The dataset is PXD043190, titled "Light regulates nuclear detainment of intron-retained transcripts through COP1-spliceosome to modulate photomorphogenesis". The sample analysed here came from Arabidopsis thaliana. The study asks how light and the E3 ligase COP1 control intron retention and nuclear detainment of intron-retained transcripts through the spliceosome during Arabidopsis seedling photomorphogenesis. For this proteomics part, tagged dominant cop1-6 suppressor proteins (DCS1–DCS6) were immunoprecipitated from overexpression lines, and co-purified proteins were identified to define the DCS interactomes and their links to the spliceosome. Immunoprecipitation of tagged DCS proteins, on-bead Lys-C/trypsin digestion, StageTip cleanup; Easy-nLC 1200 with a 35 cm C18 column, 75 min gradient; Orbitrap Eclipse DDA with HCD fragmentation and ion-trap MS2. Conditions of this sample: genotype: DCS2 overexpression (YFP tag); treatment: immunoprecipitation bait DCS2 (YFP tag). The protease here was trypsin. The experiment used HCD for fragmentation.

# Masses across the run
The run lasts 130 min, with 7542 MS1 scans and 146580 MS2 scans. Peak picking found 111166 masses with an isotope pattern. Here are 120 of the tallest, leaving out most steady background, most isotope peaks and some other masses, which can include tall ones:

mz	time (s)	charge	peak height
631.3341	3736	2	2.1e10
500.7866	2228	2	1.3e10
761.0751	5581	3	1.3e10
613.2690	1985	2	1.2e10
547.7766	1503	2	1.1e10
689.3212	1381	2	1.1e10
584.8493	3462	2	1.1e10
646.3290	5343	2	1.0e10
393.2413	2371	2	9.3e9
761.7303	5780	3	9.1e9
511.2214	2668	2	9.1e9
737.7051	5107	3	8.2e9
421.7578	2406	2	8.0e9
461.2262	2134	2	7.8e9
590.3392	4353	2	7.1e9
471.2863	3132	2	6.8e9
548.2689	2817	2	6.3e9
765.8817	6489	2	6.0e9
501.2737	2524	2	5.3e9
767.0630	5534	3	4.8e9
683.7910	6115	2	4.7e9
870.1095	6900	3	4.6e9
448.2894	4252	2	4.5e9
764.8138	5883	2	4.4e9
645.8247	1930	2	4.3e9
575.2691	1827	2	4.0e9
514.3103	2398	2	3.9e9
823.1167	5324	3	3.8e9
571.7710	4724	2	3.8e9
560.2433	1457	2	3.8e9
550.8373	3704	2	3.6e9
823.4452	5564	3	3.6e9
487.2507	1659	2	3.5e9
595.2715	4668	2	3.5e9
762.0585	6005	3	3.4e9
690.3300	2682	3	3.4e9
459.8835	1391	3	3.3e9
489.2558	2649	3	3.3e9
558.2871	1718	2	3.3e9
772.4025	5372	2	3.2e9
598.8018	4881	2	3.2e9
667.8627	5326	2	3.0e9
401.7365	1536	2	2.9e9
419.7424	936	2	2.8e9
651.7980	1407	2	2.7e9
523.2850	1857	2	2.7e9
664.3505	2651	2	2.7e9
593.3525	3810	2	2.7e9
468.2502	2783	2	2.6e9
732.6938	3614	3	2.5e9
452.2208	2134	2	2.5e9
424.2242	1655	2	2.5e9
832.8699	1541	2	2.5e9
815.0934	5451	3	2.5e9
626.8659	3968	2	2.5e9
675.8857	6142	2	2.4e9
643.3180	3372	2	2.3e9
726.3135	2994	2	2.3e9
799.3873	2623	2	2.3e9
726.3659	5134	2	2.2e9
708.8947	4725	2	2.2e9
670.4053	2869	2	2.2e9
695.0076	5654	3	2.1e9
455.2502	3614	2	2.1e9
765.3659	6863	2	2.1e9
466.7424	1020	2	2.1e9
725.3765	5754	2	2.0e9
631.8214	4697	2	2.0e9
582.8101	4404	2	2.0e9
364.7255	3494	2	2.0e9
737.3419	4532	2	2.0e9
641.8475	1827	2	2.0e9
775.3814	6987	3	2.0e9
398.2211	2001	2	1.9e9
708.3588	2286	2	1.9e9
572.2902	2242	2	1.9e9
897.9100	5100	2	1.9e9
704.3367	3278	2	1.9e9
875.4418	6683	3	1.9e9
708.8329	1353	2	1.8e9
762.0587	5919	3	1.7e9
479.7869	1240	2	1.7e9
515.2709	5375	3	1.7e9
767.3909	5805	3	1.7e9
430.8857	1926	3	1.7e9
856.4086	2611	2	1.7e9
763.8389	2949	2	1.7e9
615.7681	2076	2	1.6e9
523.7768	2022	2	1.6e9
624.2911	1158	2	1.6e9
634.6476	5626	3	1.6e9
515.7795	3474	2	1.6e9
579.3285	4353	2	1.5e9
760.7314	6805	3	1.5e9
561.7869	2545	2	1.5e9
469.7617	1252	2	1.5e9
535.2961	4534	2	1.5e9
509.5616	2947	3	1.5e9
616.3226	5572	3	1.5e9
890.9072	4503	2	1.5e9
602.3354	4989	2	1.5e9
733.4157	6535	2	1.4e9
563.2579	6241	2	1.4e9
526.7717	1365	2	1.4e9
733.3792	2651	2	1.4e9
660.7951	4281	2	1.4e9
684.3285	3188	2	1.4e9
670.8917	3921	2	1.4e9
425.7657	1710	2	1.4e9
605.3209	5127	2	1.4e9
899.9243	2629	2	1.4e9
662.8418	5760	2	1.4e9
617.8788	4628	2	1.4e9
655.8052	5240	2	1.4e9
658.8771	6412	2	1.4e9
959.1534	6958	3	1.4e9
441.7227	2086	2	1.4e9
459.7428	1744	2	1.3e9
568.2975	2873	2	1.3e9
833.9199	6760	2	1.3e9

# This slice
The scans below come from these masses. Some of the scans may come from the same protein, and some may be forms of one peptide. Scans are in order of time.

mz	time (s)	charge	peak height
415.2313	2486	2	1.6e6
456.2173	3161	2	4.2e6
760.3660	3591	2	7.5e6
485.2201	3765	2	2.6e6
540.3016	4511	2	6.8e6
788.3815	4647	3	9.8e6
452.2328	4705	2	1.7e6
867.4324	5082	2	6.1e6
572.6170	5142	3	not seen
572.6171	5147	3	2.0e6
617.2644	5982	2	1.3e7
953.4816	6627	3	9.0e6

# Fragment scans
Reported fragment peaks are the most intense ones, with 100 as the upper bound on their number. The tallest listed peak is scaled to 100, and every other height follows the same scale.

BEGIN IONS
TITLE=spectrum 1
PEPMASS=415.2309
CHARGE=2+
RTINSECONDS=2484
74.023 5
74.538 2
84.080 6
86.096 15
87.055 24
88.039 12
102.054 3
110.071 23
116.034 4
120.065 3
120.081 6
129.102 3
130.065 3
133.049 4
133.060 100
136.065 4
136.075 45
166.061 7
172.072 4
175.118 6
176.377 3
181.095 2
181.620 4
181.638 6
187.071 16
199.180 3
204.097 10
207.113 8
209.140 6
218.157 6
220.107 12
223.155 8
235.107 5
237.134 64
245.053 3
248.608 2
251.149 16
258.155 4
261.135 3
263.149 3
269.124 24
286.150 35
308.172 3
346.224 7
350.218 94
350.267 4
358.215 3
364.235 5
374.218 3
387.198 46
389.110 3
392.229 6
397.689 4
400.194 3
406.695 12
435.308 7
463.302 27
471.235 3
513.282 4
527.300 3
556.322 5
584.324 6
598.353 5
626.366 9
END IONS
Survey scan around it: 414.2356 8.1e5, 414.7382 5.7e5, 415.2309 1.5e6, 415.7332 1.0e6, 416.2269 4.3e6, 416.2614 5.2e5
Explained peaks:
* 86.096 = immonium L/I
* 87.055 = immonium N
* 110.071 = immonium H
* 116.034 = y1-NH3
* 133.060 = y1
* 136.075 = immonium Y
* 187.071 = y2-NH3
* 204.097 = y2
* 207.113 = internal YA-CO
* 209.140 = a2
* 223.155 = internal HL-CO
* 235.107 = internal YA
* 237.134 = b2
* 251.149 = internal HL
* 350.218 = b3
* 364.235 = internal HLI
* 435.308 = a4
* 463.302 = b4
* 527.300 = internal HLIY
* 626.366 = b5
Peptide: VHLIYAN
Confidence in the match: very likely
Source protein: NADH--cytochrome b5 reductase 1 (CBR1, Q9ZNT1)

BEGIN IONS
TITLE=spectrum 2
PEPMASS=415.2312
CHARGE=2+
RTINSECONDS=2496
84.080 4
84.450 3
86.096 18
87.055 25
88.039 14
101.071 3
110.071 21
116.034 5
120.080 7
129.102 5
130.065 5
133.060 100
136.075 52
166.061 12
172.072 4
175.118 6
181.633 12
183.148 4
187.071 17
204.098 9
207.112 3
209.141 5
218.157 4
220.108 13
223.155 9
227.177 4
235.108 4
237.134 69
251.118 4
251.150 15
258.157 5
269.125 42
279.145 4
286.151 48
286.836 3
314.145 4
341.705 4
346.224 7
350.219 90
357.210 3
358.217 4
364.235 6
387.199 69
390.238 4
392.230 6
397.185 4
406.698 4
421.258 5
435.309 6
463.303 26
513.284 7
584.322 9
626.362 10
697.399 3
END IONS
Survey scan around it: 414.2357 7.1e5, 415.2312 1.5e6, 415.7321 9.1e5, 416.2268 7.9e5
Same precursor as scan 1 and at about the same time. Shared peaks include scan 1's b2, b3, b4, b5, y1 and y2.
Explained peaks:
* 86.096 = immonium L/I
* 87.055 = immonium N
* 110.071 = immonium H
* 116.034 = y1-NH3
* 133.060 = y1
* 136.075 = immonium Y
* 187.071 = y2-NH3
* 204.098 = y2
* 207.112 = internal YA-CO
* 209.141 = a2
* 223.155 = internal HL-CO
* 227.177 = internal LI
* 235.108 = internal YA
* 237.134 = b2
* 251.150 = internal HL
* 350.219 = b3
* 364.235 = internal HLI
* 390.238 = internal LIY
* 435.309 = a4
* 463.303 = b4
* 626.362 = b5
* 697.399 = b6
Peptide: VHLIYAN
Confidence in the match: very likely
Source protein: NADH--cytochrome b5 reductase 1 (CBR1, Q9ZNT1)

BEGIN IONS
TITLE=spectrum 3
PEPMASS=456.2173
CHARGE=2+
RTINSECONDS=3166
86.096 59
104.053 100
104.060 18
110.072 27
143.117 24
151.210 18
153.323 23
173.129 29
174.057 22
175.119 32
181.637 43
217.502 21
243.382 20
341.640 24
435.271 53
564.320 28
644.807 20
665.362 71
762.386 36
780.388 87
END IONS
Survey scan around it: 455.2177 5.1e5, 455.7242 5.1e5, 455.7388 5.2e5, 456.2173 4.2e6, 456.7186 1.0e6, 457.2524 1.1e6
Explained peaks:
* 86.096 = immonium L/I
* 104.053 = immonium M
* 175.119 = y1
* 435.271 = y3
* 564.320 = y4
* 665.362 = y5
* 780.388 = y6
Peptide: MDTEFLR
Confidence in the match: near certain
Source protein: NADH--cytochrome b5 reductase 1 (CBR1, Q9ZNT1)

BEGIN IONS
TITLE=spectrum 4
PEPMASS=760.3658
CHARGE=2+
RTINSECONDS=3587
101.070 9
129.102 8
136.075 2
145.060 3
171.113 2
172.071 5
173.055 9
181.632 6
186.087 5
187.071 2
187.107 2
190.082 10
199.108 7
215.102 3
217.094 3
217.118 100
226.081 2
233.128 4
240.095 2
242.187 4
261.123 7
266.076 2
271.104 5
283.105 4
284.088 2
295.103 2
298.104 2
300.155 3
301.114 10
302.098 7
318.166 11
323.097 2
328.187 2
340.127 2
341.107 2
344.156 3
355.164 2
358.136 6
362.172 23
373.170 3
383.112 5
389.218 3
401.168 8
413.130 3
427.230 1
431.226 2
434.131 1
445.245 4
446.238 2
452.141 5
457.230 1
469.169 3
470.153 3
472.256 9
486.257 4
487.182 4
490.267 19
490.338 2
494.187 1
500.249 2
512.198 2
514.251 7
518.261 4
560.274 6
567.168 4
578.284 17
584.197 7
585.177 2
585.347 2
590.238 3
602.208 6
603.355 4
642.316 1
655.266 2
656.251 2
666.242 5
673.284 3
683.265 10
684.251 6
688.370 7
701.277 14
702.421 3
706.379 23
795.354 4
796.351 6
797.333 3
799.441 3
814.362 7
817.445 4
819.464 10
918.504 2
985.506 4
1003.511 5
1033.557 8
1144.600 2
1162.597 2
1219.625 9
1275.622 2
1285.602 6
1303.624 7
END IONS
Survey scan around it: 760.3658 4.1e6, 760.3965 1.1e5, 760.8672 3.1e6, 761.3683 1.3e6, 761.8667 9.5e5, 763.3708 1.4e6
Explained peaks:
* 101.070 = immonium Q
* 136.075 = immonium Y
* 145.060 = a2
* 173.055 = b2
* 186.087 = internal GQ
* 187.071 = internal GE
* 187.107 = internal DV-CO
* 199.108 = y2-H2O
* 215.102 = internal DV
* 217.118 = y2
* 233.128 = internal PY-CO
* 242.187 = internal IK
* 261.123 = internal PY
* 283.105 = b3-H2O
* 284.088 = b3-NH3
* 300.155 = y3-H2O
* 301.114 = b3
* 302.098 = internal GED
* 318.166 = y3
* 328.187 = internal DVI
* 340.127 = b4-H2O
* 341.107 = b4-NH3
* 358.136 = b4
* 362.172 = internal PYT
* 389.218 = internal KPY
* 401.168 = internal GEDV
* 457.230 = internal EDVI
* 469.169 = b5-H2O
* 470.153 = b5-NH3
* 487.182 = b5
* 490.267 = internal KPYT
* 560.274 = y5-H2O
* 578.284 = y5
* 584.197 = b6-H2O
* 585.177 = b6-NH3
* 602.208 = b6
* 673.284 = a7
* 683.265 = b7-H2O
* 684.251 = b7-NH3
* 688.370 = y6-H2O
* 701.277 = b7
* 706.379 = y6
* 796.351 = b8-H2O
* 797.333 = b8-NH3
* 814.362 = b8
* 819.464 = y7
* 1033.557 = y9
* 1144.600 = y10-H2O
* 1162.597 = y10
* 1219.625 = y11
* 1275.622 = a12
* 1285.602 = b12-H2O
* 1303.624 = b12
Peptide: DGQGEDVIKPYTPT
Confidence in the match: near certain
Source protein: NADH--cytochrome b5 reductase 1 (CBR1, Q9ZNT1)

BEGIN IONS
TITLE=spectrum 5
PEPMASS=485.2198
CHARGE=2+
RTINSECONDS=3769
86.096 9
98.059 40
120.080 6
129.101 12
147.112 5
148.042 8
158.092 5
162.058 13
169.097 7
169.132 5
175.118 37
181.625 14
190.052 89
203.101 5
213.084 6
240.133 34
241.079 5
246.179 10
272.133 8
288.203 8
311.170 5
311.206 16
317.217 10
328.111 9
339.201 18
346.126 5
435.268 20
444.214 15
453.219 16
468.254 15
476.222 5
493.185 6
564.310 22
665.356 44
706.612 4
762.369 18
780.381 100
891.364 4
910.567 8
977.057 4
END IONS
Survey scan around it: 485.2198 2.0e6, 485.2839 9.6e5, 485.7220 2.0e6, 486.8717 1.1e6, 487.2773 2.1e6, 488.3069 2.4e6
Relative to scan 3, this peptide measures about 58.00 Da heavier. The peaks in common include that scan's y1, y3, y4, y5 and y6.
Explained peaks:
* 86.096 = immonium L/I
* 120.080 = immonium F
* 158.092 = y1-NH3
* 162.058 = a1
* 175.118 = y1
* 190.052 = b1
* 241.079 = b2-CH4SO
* 288.203 = y2
* 435.268 = y3
* 453.219 = prec-CH4SO 2+
* 564.310 = y4
* 665.356 = y5
* 762.369 = y6-H2O
* 780.381 = y6
Peptide: [Acetyl]-M[Oxidation]DTEFLR
Confidence in the match: near certain
Source protein: NADH--cytochrome b5 reductase 1 (CBR1, Q9ZNT1)

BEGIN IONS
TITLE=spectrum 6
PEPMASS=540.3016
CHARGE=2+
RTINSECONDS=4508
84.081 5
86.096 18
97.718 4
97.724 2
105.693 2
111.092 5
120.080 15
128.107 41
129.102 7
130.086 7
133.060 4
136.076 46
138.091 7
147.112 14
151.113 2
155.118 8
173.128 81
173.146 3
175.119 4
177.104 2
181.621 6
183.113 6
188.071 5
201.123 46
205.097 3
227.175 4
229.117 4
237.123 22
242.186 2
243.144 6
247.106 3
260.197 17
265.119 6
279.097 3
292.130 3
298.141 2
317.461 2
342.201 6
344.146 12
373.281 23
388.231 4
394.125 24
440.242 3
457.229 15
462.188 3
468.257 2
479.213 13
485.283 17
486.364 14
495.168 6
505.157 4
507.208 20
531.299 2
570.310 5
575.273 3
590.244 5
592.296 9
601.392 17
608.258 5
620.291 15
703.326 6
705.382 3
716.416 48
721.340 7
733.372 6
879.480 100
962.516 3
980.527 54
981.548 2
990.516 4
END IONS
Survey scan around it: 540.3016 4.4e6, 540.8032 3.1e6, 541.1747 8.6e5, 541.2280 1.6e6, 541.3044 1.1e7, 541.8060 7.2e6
Explained peaks:
* 84.081 = immonium K-NH3
* 86.096 = immonium L/I
* 129.102 = y1-H2O
* 130.086 = y1-NH3
* 136.076 = immonium Y
* 147.112 = y1
* 173.128 = a2
* 183.113 = b2-H2O
* 201.123 = b2
* 227.175 = internal IL
* 229.117 = internal DI
* 237.123 = internal TY-CO
* 242.186 = y2-H2O
* 247.106 = internal TY-H2O
* 260.197 = y2
* 265.119 = internal TY
* 279.097 = internal YD
* 342.201 = internal DIL
* 344.146 = internal DDI
* 373.281 = y3
* 394.125 = internal YDD
* 440.242 = y7 2+
* 457.229 = internal DDIL
* 479.213 = b4
* 486.364 = y4
* 495.168 = internal TYDD
* 507.208 = internal YDDI
* 531.299 = prec-H2O 2+
* 601.392 = y5
* 716.416 = y6
* 879.480 = y7
* 962.516 = y8-H2O
* 980.527 = y8
Peptide: VTYDDILLK
Confidence in the match: near certain
Source protein: NADH--cytochrome b5 reductase 1 (CBR1, Q9ZNT1)

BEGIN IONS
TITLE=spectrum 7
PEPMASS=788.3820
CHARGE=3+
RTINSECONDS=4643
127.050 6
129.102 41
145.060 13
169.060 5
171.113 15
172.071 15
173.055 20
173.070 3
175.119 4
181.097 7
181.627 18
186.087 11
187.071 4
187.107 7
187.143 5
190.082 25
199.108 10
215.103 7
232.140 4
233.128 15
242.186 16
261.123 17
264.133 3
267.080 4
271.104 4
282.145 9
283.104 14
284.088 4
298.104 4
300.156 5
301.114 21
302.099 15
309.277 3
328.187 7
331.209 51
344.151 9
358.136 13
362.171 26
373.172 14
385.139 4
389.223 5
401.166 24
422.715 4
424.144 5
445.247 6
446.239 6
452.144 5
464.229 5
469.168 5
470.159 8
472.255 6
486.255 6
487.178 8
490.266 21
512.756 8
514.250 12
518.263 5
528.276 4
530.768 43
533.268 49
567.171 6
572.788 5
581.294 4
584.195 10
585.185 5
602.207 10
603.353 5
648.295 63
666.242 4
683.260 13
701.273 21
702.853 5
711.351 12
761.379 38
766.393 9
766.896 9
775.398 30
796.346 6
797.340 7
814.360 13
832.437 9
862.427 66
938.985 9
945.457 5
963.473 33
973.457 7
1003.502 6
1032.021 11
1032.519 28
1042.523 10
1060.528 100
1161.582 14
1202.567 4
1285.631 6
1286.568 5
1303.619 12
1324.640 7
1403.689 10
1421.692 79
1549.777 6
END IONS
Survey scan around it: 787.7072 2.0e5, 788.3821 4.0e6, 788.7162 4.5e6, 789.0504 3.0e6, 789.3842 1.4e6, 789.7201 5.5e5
Against scan 4, this peptide measures about 843.41 Da heavier. Shared peaks include scan 4's b2, b3, b4, b5, b6, b7, b8 and b12. Moved by the same mass: scan 4's y2 to 1060.528 (y10 here), y3 to 1161.582 (y11 here), y5 to 1421.692 (y13 here), y6 to 1549.777 (y14 here).
Explained peaks:
* 145.060 = a2
* 169.060 = internal GE-H2O
* 171.113 = internal TP-CO
* 173.055 = b2
* 175.119 = y1
* 181.097 = internal TP-H2O
* 186.087 = internal GQ
* 187.071 = internal GE
* 187.107 = internal DV-CO
* 199.108 = internal TP
* 215.103 = internal DV
* 232.140 = y2
* 233.128 = internal PY-CO
* 242.186 = internal IK
* 261.123 = internal PY
* 282.145 = internal TPT-H2O
* 283.104 = b3-H2O
* 284.088 = b3-NH3
* 300.156 = internal TPT
* 301.114 = b3
* 302.099 = internal GED
* 328.187 = internal DVI
* 331.209 = y3
* 358.136 = b4
* 362.171 = internal PYT
* 401.166 = internal GEDV
* 422.715 = y8-H2O 2+
* 446.239 = y4
* 469.168 = b5-H2O
* 487.178 = b5
* 490.266 = internal KPYT
* 530.768 = y10 2+
* 533.268 = y5
* 581.294 = y11 2+
* 584.195 = b6-H2O
* 585.185 = b6-NH3
* 602.207 = b6
* 648.295 = y6
* 683.260 = b7-H2O
* 701.273 = b7
* 711.351 = y13 2+
* 761.379 = y7
* 766.393 = y14-H2O 2+
* 766.896 = y14-H2O 2+ iso1
* 775.398 = y14 2+
* 796.346 = b8-H2O
* 797.340 = b8-NH3
* 814.360 = b8
* 862.427 = y8
* 938.985 = y17 2+
* 945.457 = y9-H2O
* 963.473 = y9
* 1003.502 = y18 2+
* 1032.021 = y19 2+
* 1042.523 = y10-H2O
* 1060.528 = y10
* 1161.582 = y11
* 1202.567 = b11
* 1303.619 = b12
* 1324.640 = y12
* 1403.689 = y13-H2O
* 1421.692 = y13
* 1549.777 = y14
Peptide: DGQGEDVIKPYTPTTLDSDVGR
Confidence in the match: near certain
Source protein: NADH--cytochrome b5 reductase 1 (CBR1, Q9ZNT1)

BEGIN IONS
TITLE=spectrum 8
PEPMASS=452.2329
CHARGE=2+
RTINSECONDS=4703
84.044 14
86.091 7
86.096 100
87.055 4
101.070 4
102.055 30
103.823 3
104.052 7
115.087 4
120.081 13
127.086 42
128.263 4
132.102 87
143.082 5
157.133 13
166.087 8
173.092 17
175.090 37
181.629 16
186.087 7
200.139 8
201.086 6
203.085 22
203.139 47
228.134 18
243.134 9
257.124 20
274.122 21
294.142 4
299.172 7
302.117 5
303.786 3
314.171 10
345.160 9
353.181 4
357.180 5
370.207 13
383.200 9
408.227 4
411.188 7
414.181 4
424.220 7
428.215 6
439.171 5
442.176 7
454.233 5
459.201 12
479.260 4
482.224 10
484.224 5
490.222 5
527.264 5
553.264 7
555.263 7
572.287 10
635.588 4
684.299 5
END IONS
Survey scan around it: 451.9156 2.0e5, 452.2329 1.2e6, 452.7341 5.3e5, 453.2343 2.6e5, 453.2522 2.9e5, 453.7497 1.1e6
Explained peaks:
* 84.044 = immonium E-H2O
* 86.096 = immonium L/I
* 87.055 = immonium N
* 102.055 = immonium E
* 104.052 = immonium M
* 115.087 = internal AA-CO
* 132.102 = y1
* 143.082 = internal AA
* 173.092 = internal EA-CO
* 175.090 = a2
* 186.087 = internal AN
* 200.139 = internal NL-CO
* 201.086 = internal EA
* 203.085 = b2
* 203.139 = y2
* 228.134 = internal NL
* 243.134 = internal LE
* 257.124 = internal AAN
* 274.122 = b3
* 299.172 = internal ANL
* 314.171 = y3-H2O
* 345.160 = b4
* 357.180 = internal NLE
* 370.207 = internal AANL
* 428.215 = internal ANLE
* 442.176 = b5-NH3
* 459.201 = b5
* 555.263 = b6-NH3
* 572.287 = b6
* 684.299 = b7-NH3
Peptide: AMAANLEAL
Confidence in the match: near certain
Source protein: NADH--cytochrome b5 reductase 1 (CBR1, Q9ZNT1)

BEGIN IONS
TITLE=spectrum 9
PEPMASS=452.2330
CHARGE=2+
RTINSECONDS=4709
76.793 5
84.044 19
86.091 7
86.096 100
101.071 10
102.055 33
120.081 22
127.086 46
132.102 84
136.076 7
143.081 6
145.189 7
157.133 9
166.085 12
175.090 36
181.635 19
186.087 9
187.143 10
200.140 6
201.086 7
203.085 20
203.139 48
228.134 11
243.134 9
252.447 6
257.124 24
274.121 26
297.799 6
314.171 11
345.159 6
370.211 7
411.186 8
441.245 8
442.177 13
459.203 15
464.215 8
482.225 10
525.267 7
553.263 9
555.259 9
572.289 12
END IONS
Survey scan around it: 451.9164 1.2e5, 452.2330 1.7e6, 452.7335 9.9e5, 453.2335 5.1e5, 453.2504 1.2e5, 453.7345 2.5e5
Same precursor as scan 8 and at about the same time. The peaks in common include scan 8's b2, b3, b4, b5, b6, y1 and y2.
Explained peaks:
* 84.044 = immonium E-H2O
* 86.096 = immonium L/I
* 102.055 = immonium E
* 132.102 = y1
* 143.081 = internal AA
* 175.090 = a2
* 186.087 = internal AN
* 200.140 = internal NL-CO
* 201.086 = internal EA
* 203.085 = b2
* 203.139 = y2
* 228.134 = internal NL
* 243.134 = internal LE
* 257.124 = internal AAN
* 274.121 = b3
* 314.171 = y3-H2O
* 345.159 = b4
* 370.211 = internal AANL
* 442.177 = b5-NH3
* 459.203 = b5
* 555.259 = b6-NH3
* 572.289 = b6
Peptide: AMAANLEAL
Confidence in the match: near certain
Source protein: NADH--cytochrome b5 reductase 1 (CBR1, Q9ZNT1)

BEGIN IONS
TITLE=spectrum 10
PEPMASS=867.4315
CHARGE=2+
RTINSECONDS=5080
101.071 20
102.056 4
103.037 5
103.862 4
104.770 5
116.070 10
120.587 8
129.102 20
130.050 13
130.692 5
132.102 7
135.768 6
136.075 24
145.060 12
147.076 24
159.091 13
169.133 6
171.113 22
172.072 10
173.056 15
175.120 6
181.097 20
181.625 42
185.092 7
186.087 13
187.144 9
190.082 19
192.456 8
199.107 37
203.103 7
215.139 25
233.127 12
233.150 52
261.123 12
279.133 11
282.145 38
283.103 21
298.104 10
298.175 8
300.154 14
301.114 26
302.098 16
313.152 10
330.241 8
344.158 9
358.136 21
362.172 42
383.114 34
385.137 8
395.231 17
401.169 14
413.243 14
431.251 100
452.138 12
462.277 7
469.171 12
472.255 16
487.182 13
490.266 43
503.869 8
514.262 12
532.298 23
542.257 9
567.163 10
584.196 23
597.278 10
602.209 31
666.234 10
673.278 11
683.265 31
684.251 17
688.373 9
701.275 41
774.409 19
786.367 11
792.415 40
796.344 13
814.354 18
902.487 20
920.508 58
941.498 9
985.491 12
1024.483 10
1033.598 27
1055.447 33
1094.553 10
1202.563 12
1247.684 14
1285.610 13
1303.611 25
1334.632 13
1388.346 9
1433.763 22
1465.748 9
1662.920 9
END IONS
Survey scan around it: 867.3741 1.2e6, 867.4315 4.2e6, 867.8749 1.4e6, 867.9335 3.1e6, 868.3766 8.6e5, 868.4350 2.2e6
Compared with scan 4, this peptide measures about 214.13 Da heavier. Shared peaks include that scan's b2, b3, b4, b5, b6, b7, b8 and b12. Moved by the same mass: that scan's y2 to 431.251 (y4 here), y3 to 532.298 (y5 here), y5 to 792.415 (y7 here), y6 to 920.508 (y8 here), y7 to 1033.598 (y9 here).
Explained peaks:
* 101.071 = immonium Q
* 102.056 = immonium E
* 132.102 = y1
* 136.075 = immonium Y
* 145.060 = a2
* 171.113 = internal TP-CO
* 173.056 = b2
* 181.097 = internal TP-H2O
* 185.092 = internal TT-H2O
* 186.087 = internal GQ
* 199.107 = internal TP
* 203.103 = internal TT
* 215.139 = y2-H2O
* 233.127 = internal PY-CO
* 233.150 = y2
* 261.123 = internal PY
* 282.145 = internal TPT-H2O
* 283.103 = b3-H2O
* 300.154 = internal TPT
* 301.114 = b3
* 302.098 = internal GED
* 344.158 = internal PYT-H2O
* 358.136 = b4
* 362.172 = internal PYT
* 401.169 = internal GEDV
* 413.243 = y4-H2O
* 431.251 = y4
* 469.171 = b5-H2O
* 487.182 = b5
* 490.266 = internal KPYT
* 532.298 = y5
* 584.196 = b6-H2O
* 602.209 = b6
* 673.278 = a7
* 683.265 = b7-H2O
* 684.251 = b7-NH3
* 701.275 = b7
* 774.409 = y7-H2O
* 786.367 = a8
* 792.415 = y7
* 796.344 = b8-H2O
* 814.354 = b8
* 920.508 = y8
* 1033.598 = y9
* 1202.563 = b11
* 1247.684 = y11
* 1285.610 = b12-H2O
* 1303.611 = b12
* 1433.763 = y13
Peptide: DGQGEDVIKPYTPTTL
Confidence in the match: near certain
Source protein: NADH--cytochrome b5 reductase 1 (CBR1, Q9ZNT1)

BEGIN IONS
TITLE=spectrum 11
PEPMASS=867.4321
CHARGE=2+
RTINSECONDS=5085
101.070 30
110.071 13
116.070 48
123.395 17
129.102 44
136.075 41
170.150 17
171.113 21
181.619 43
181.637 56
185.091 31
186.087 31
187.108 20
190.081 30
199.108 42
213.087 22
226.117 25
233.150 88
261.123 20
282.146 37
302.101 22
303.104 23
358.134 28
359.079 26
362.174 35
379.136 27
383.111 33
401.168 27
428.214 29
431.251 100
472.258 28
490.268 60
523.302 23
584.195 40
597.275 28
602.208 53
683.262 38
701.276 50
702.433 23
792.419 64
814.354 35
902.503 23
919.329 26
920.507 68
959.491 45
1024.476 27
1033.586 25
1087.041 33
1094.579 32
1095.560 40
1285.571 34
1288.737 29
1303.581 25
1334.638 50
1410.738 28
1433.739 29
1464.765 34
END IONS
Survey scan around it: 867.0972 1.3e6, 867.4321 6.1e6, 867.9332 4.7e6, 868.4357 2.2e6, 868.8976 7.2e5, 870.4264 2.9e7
Same precursor as scan 10 and at about the same time. Shared peaks include that scan's b7, b8, y2, y4, y7, y8, y9 and y13.
Explained peaks:
* 101.070 = immonium Q
* 136.075 = immonium Y
* 233.150 = y2
* 302.101 = internal GED
* 358.134 = b4
* 401.168 = internal GEDV
* 431.251 = y4
* 490.268 = internal KPYT
* 584.195 = b6-H2O
* 602.208 = b6
* 683.262 = b7-H2O
* 701.276 = b7
* 792.419 = y7
* 814.354 = b8
* 902.503 = y8-H2O
* 920.507 = y8
* 1033.586 = y9
* 1433.739 = y13
Peptide: DGQGEDVIKPYTPTTL
Confidence in the match: near certain
Source protein: NADH--cytochrome b5 reductase 1 (CBR1, Q9ZNT1)

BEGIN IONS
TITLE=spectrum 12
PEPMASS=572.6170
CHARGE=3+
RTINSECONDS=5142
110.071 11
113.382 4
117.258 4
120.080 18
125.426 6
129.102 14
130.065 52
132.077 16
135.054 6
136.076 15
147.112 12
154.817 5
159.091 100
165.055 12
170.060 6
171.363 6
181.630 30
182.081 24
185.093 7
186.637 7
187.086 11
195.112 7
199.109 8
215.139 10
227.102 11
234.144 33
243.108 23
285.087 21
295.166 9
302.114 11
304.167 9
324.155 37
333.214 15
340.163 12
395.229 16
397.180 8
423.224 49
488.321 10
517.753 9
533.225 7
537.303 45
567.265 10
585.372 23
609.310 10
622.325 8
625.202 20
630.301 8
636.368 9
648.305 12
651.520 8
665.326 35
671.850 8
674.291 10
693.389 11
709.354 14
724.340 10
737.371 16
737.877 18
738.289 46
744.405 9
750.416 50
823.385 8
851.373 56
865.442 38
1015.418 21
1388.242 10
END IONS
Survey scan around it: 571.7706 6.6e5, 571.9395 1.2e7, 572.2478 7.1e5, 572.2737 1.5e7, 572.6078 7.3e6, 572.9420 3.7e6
Explained peaks:
* 120.080 = immonium F
* 129.102 = y1-H2O
* 147.112 = y1
* 159.091 = immonium W
* 234.144 = y2
* 243.108 = b2
* 304.167 = internal VGF
* 324.155 = internal PPE
* 333.214 = y3
* 340.163 = b3
* 423.224 = internal PPEV
* 517.753 = y10-NH3 2+
* 537.303 = y5
* 636.368 = y6
* 648.305 = b6-NH3
* 665.326 = b6
* 693.389 = y7
* 737.371 = y14 2+
* 737.877 = y14 2+ iso1
* 750.416 = y8
* 865.442 = y9
Peptide: NQPPEVWDGGVGFVSK
Confidence in the match: near certain
Source protein: NADH--cytochrome b5 reductase 1 (CBR1, Q9ZNT1)

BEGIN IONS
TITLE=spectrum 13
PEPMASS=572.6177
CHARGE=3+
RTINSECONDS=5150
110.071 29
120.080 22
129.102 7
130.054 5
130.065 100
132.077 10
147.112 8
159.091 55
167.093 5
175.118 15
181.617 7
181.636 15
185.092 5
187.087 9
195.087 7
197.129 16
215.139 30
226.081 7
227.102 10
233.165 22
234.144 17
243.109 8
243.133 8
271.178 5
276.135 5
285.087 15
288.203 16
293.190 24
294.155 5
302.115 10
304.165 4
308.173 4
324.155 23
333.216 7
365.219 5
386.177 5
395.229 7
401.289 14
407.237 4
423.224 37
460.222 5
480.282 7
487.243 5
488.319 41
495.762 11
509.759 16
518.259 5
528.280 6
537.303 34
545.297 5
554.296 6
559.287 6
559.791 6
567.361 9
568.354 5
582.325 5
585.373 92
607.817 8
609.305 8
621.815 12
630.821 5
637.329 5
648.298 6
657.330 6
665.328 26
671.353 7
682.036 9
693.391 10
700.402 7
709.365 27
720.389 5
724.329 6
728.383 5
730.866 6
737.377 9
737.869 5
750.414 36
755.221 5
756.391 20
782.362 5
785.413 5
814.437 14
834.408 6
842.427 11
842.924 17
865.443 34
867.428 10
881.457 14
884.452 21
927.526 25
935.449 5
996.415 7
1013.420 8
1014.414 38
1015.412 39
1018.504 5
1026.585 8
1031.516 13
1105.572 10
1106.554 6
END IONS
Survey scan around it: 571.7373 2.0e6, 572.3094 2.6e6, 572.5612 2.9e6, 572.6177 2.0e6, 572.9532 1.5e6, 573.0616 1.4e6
The same precursor as scan 12 and at about the same time. Shared peaks include scan 12's y1, y2, y3, y5, y7, y8, y9 and y14 2+.
Explained peaks:
* 120.080 = immonium F
* 129.102 = y1-H2O
* 147.112 = y1
* 159.091 = immonium W
* 226.081 = b2-NH3
* 234.144 = y2
* 243.109 = b2
* 304.165 = internal VGF
* 324.155 = internal PPE
* 333.216 = y3
* 423.224 = internal PPEV
* 480.282 = y4
* 537.303 = y5
* 609.305 = internal PPEVW
* 637.329 = a6
* 648.298 = b6-NH3
* 665.328 = b6
* 693.391 = y7
* 724.329 = internal PPEVWD
* 737.377 = y14 2+
* 750.414 = y8
* 865.443 = y9
Peptide: NQPPEVWDGGVGFVSK
Confidence in the match: near certain
Source protein: NADH--cytochrome b5 reductase 1 (CBR1, Q9ZNT1)

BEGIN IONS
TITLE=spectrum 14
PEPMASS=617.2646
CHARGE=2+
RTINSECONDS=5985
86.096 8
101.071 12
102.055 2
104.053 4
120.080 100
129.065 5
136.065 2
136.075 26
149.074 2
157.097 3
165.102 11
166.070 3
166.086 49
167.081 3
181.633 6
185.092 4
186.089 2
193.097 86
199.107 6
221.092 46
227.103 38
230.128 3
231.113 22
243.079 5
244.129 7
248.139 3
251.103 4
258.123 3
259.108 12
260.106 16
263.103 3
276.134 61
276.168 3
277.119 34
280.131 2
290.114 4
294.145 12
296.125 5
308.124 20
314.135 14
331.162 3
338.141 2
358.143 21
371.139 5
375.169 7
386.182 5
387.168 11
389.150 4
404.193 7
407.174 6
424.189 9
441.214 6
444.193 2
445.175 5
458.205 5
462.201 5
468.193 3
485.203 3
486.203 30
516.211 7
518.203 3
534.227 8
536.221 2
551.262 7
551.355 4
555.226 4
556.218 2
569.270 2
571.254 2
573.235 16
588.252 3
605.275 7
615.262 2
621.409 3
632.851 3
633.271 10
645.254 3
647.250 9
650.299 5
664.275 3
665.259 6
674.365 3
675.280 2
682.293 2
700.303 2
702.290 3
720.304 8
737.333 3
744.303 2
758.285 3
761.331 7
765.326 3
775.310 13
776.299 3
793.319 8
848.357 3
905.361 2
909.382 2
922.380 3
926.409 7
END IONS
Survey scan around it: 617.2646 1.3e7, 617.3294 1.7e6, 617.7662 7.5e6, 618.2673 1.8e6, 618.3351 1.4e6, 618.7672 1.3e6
Explained peaks:
* 101.071 = immonium Q
* 102.055 = immonium E
* 104.053 = immonium M
* 120.080 = immonium F
* 136.075 = immonium Y
* 157.097 = internal SP-CO
* 166.086 = y1
* 167.081 = internal SP-H2O
* 185.092 = internal SP
* 193.097 = a2
* 199.107 = internal PE-CO
* 221.092 = b2
* 227.103 = internal PE
* 251.103 = internal YS
* 260.106 = internal MQ
* 276.134 = y2-H2O
* 277.119 = y2-NH3
* 280.131 = a3
* 290.114 = b3-H2O
* 294.145 = y2
* 296.125 = internal SPE-H2O
* 308.124 = b3
* 314.135 = internal SPE
* 358.143 = internal PEM
* 371.139 = internal EMQ-H2O
* 387.168 = b4-H2O
* 389.150 = internal EMQ
* 404.193 = internal QFQ
* 407.174 = internal MQF
* 424.189 = y3-NH3
* 441.214 = y3
* 445.175 = internal SPEM
* 486.203 = internal PEMQ
* 516.211 = b5-H2O
* 536.221 = internal EMQF
* 551.262 = y4-H2O
* 569.270 = y4
* 633.271 = internal PEMQF
* 647.250 = b6-H2O
* 665.259 = b6
* 761.331 = internal PEMQFQ
* 765.326 = a7
* 775.310 = b7-H2O
* 776.299 = b7-NH3
* 793.319 = b7
* 909.382 = y7-NH3
* 922.380 = b8-H2O
* 926.409 = y7
Peptide: GYSPEMQFQF
Confidence in the match: near certain
Source protein: NADH--cytochrome b5 reductase 1 (CBR1, Q9ZNT1)

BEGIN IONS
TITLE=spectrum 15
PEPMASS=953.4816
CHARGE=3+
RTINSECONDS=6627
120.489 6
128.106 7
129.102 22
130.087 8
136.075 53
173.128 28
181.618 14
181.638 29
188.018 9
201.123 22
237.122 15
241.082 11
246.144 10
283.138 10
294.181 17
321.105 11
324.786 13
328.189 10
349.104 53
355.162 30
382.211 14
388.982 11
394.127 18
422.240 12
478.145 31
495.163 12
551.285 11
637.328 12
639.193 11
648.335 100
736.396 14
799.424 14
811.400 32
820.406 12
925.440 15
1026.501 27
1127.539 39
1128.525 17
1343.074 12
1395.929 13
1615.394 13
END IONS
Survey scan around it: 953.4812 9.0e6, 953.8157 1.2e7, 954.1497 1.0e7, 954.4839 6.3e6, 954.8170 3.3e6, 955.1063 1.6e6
Explained peaks:
* 129.102 = y1-H2O
* 130.087 = y1-NH3
* 136.075 = immonium Y
* 173.128 = a2
* 201.123 = b2
* 294.181 = y2
* 355.162 = internal PEQ
* 394.127 = internal YDD
* 422.240 = y3
* 551.285 = y4
* 648.335 = y5
* 811.400 = y6
* 820.406 = b7
* 925.440 = y7
* 1026.501 = y8
* 1127.539 = y9
Peptide: VTYDDILLKEELEGLTTNYPEQFK
Confidence in the match: very likely
Source protein: NADH--cytochrome b5 reductase 1 (CBR1, Q9ZNT1)

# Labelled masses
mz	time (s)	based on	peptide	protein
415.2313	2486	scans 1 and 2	VHLIYAN	CBR1
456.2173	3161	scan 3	MDTEFLR	CBR1
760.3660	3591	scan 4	DGQGEDVIKPYTPT	CBR1
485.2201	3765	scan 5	[Acetyl]-M[Oxidation]DTEFLR	CBR1
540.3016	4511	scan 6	VTYDDILLK	CBR1
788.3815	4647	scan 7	DGQGEDVIKPYTPTTLDSDVGR	CBR1
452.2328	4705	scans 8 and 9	AMAANLEAL	CBR1
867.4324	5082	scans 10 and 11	DGQGEDVIKPYTPTTL	CBR1
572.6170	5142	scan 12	NQPPEVWDGGVGFVSK	CBR1
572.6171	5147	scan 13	NQPPEVWDGGVGFVSK	CBR1
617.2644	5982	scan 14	GYSPEMQFQF	CBR1
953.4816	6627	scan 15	VTYDDILLKEELEGLTTNYPEQFK	CBR1

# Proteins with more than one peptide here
- Scans 1, 2, 3, 4, 5, 6, 7, 8, 9, 10, 11, 12, 13, 14 and 15: 10 peptides of NADH--cytochrome b5 reductase 1 (CBR1, Q9ZNT1). These scans cover residues 1-7, 90-111, 185-215, 221-236 and 263-281 of its 281 residues.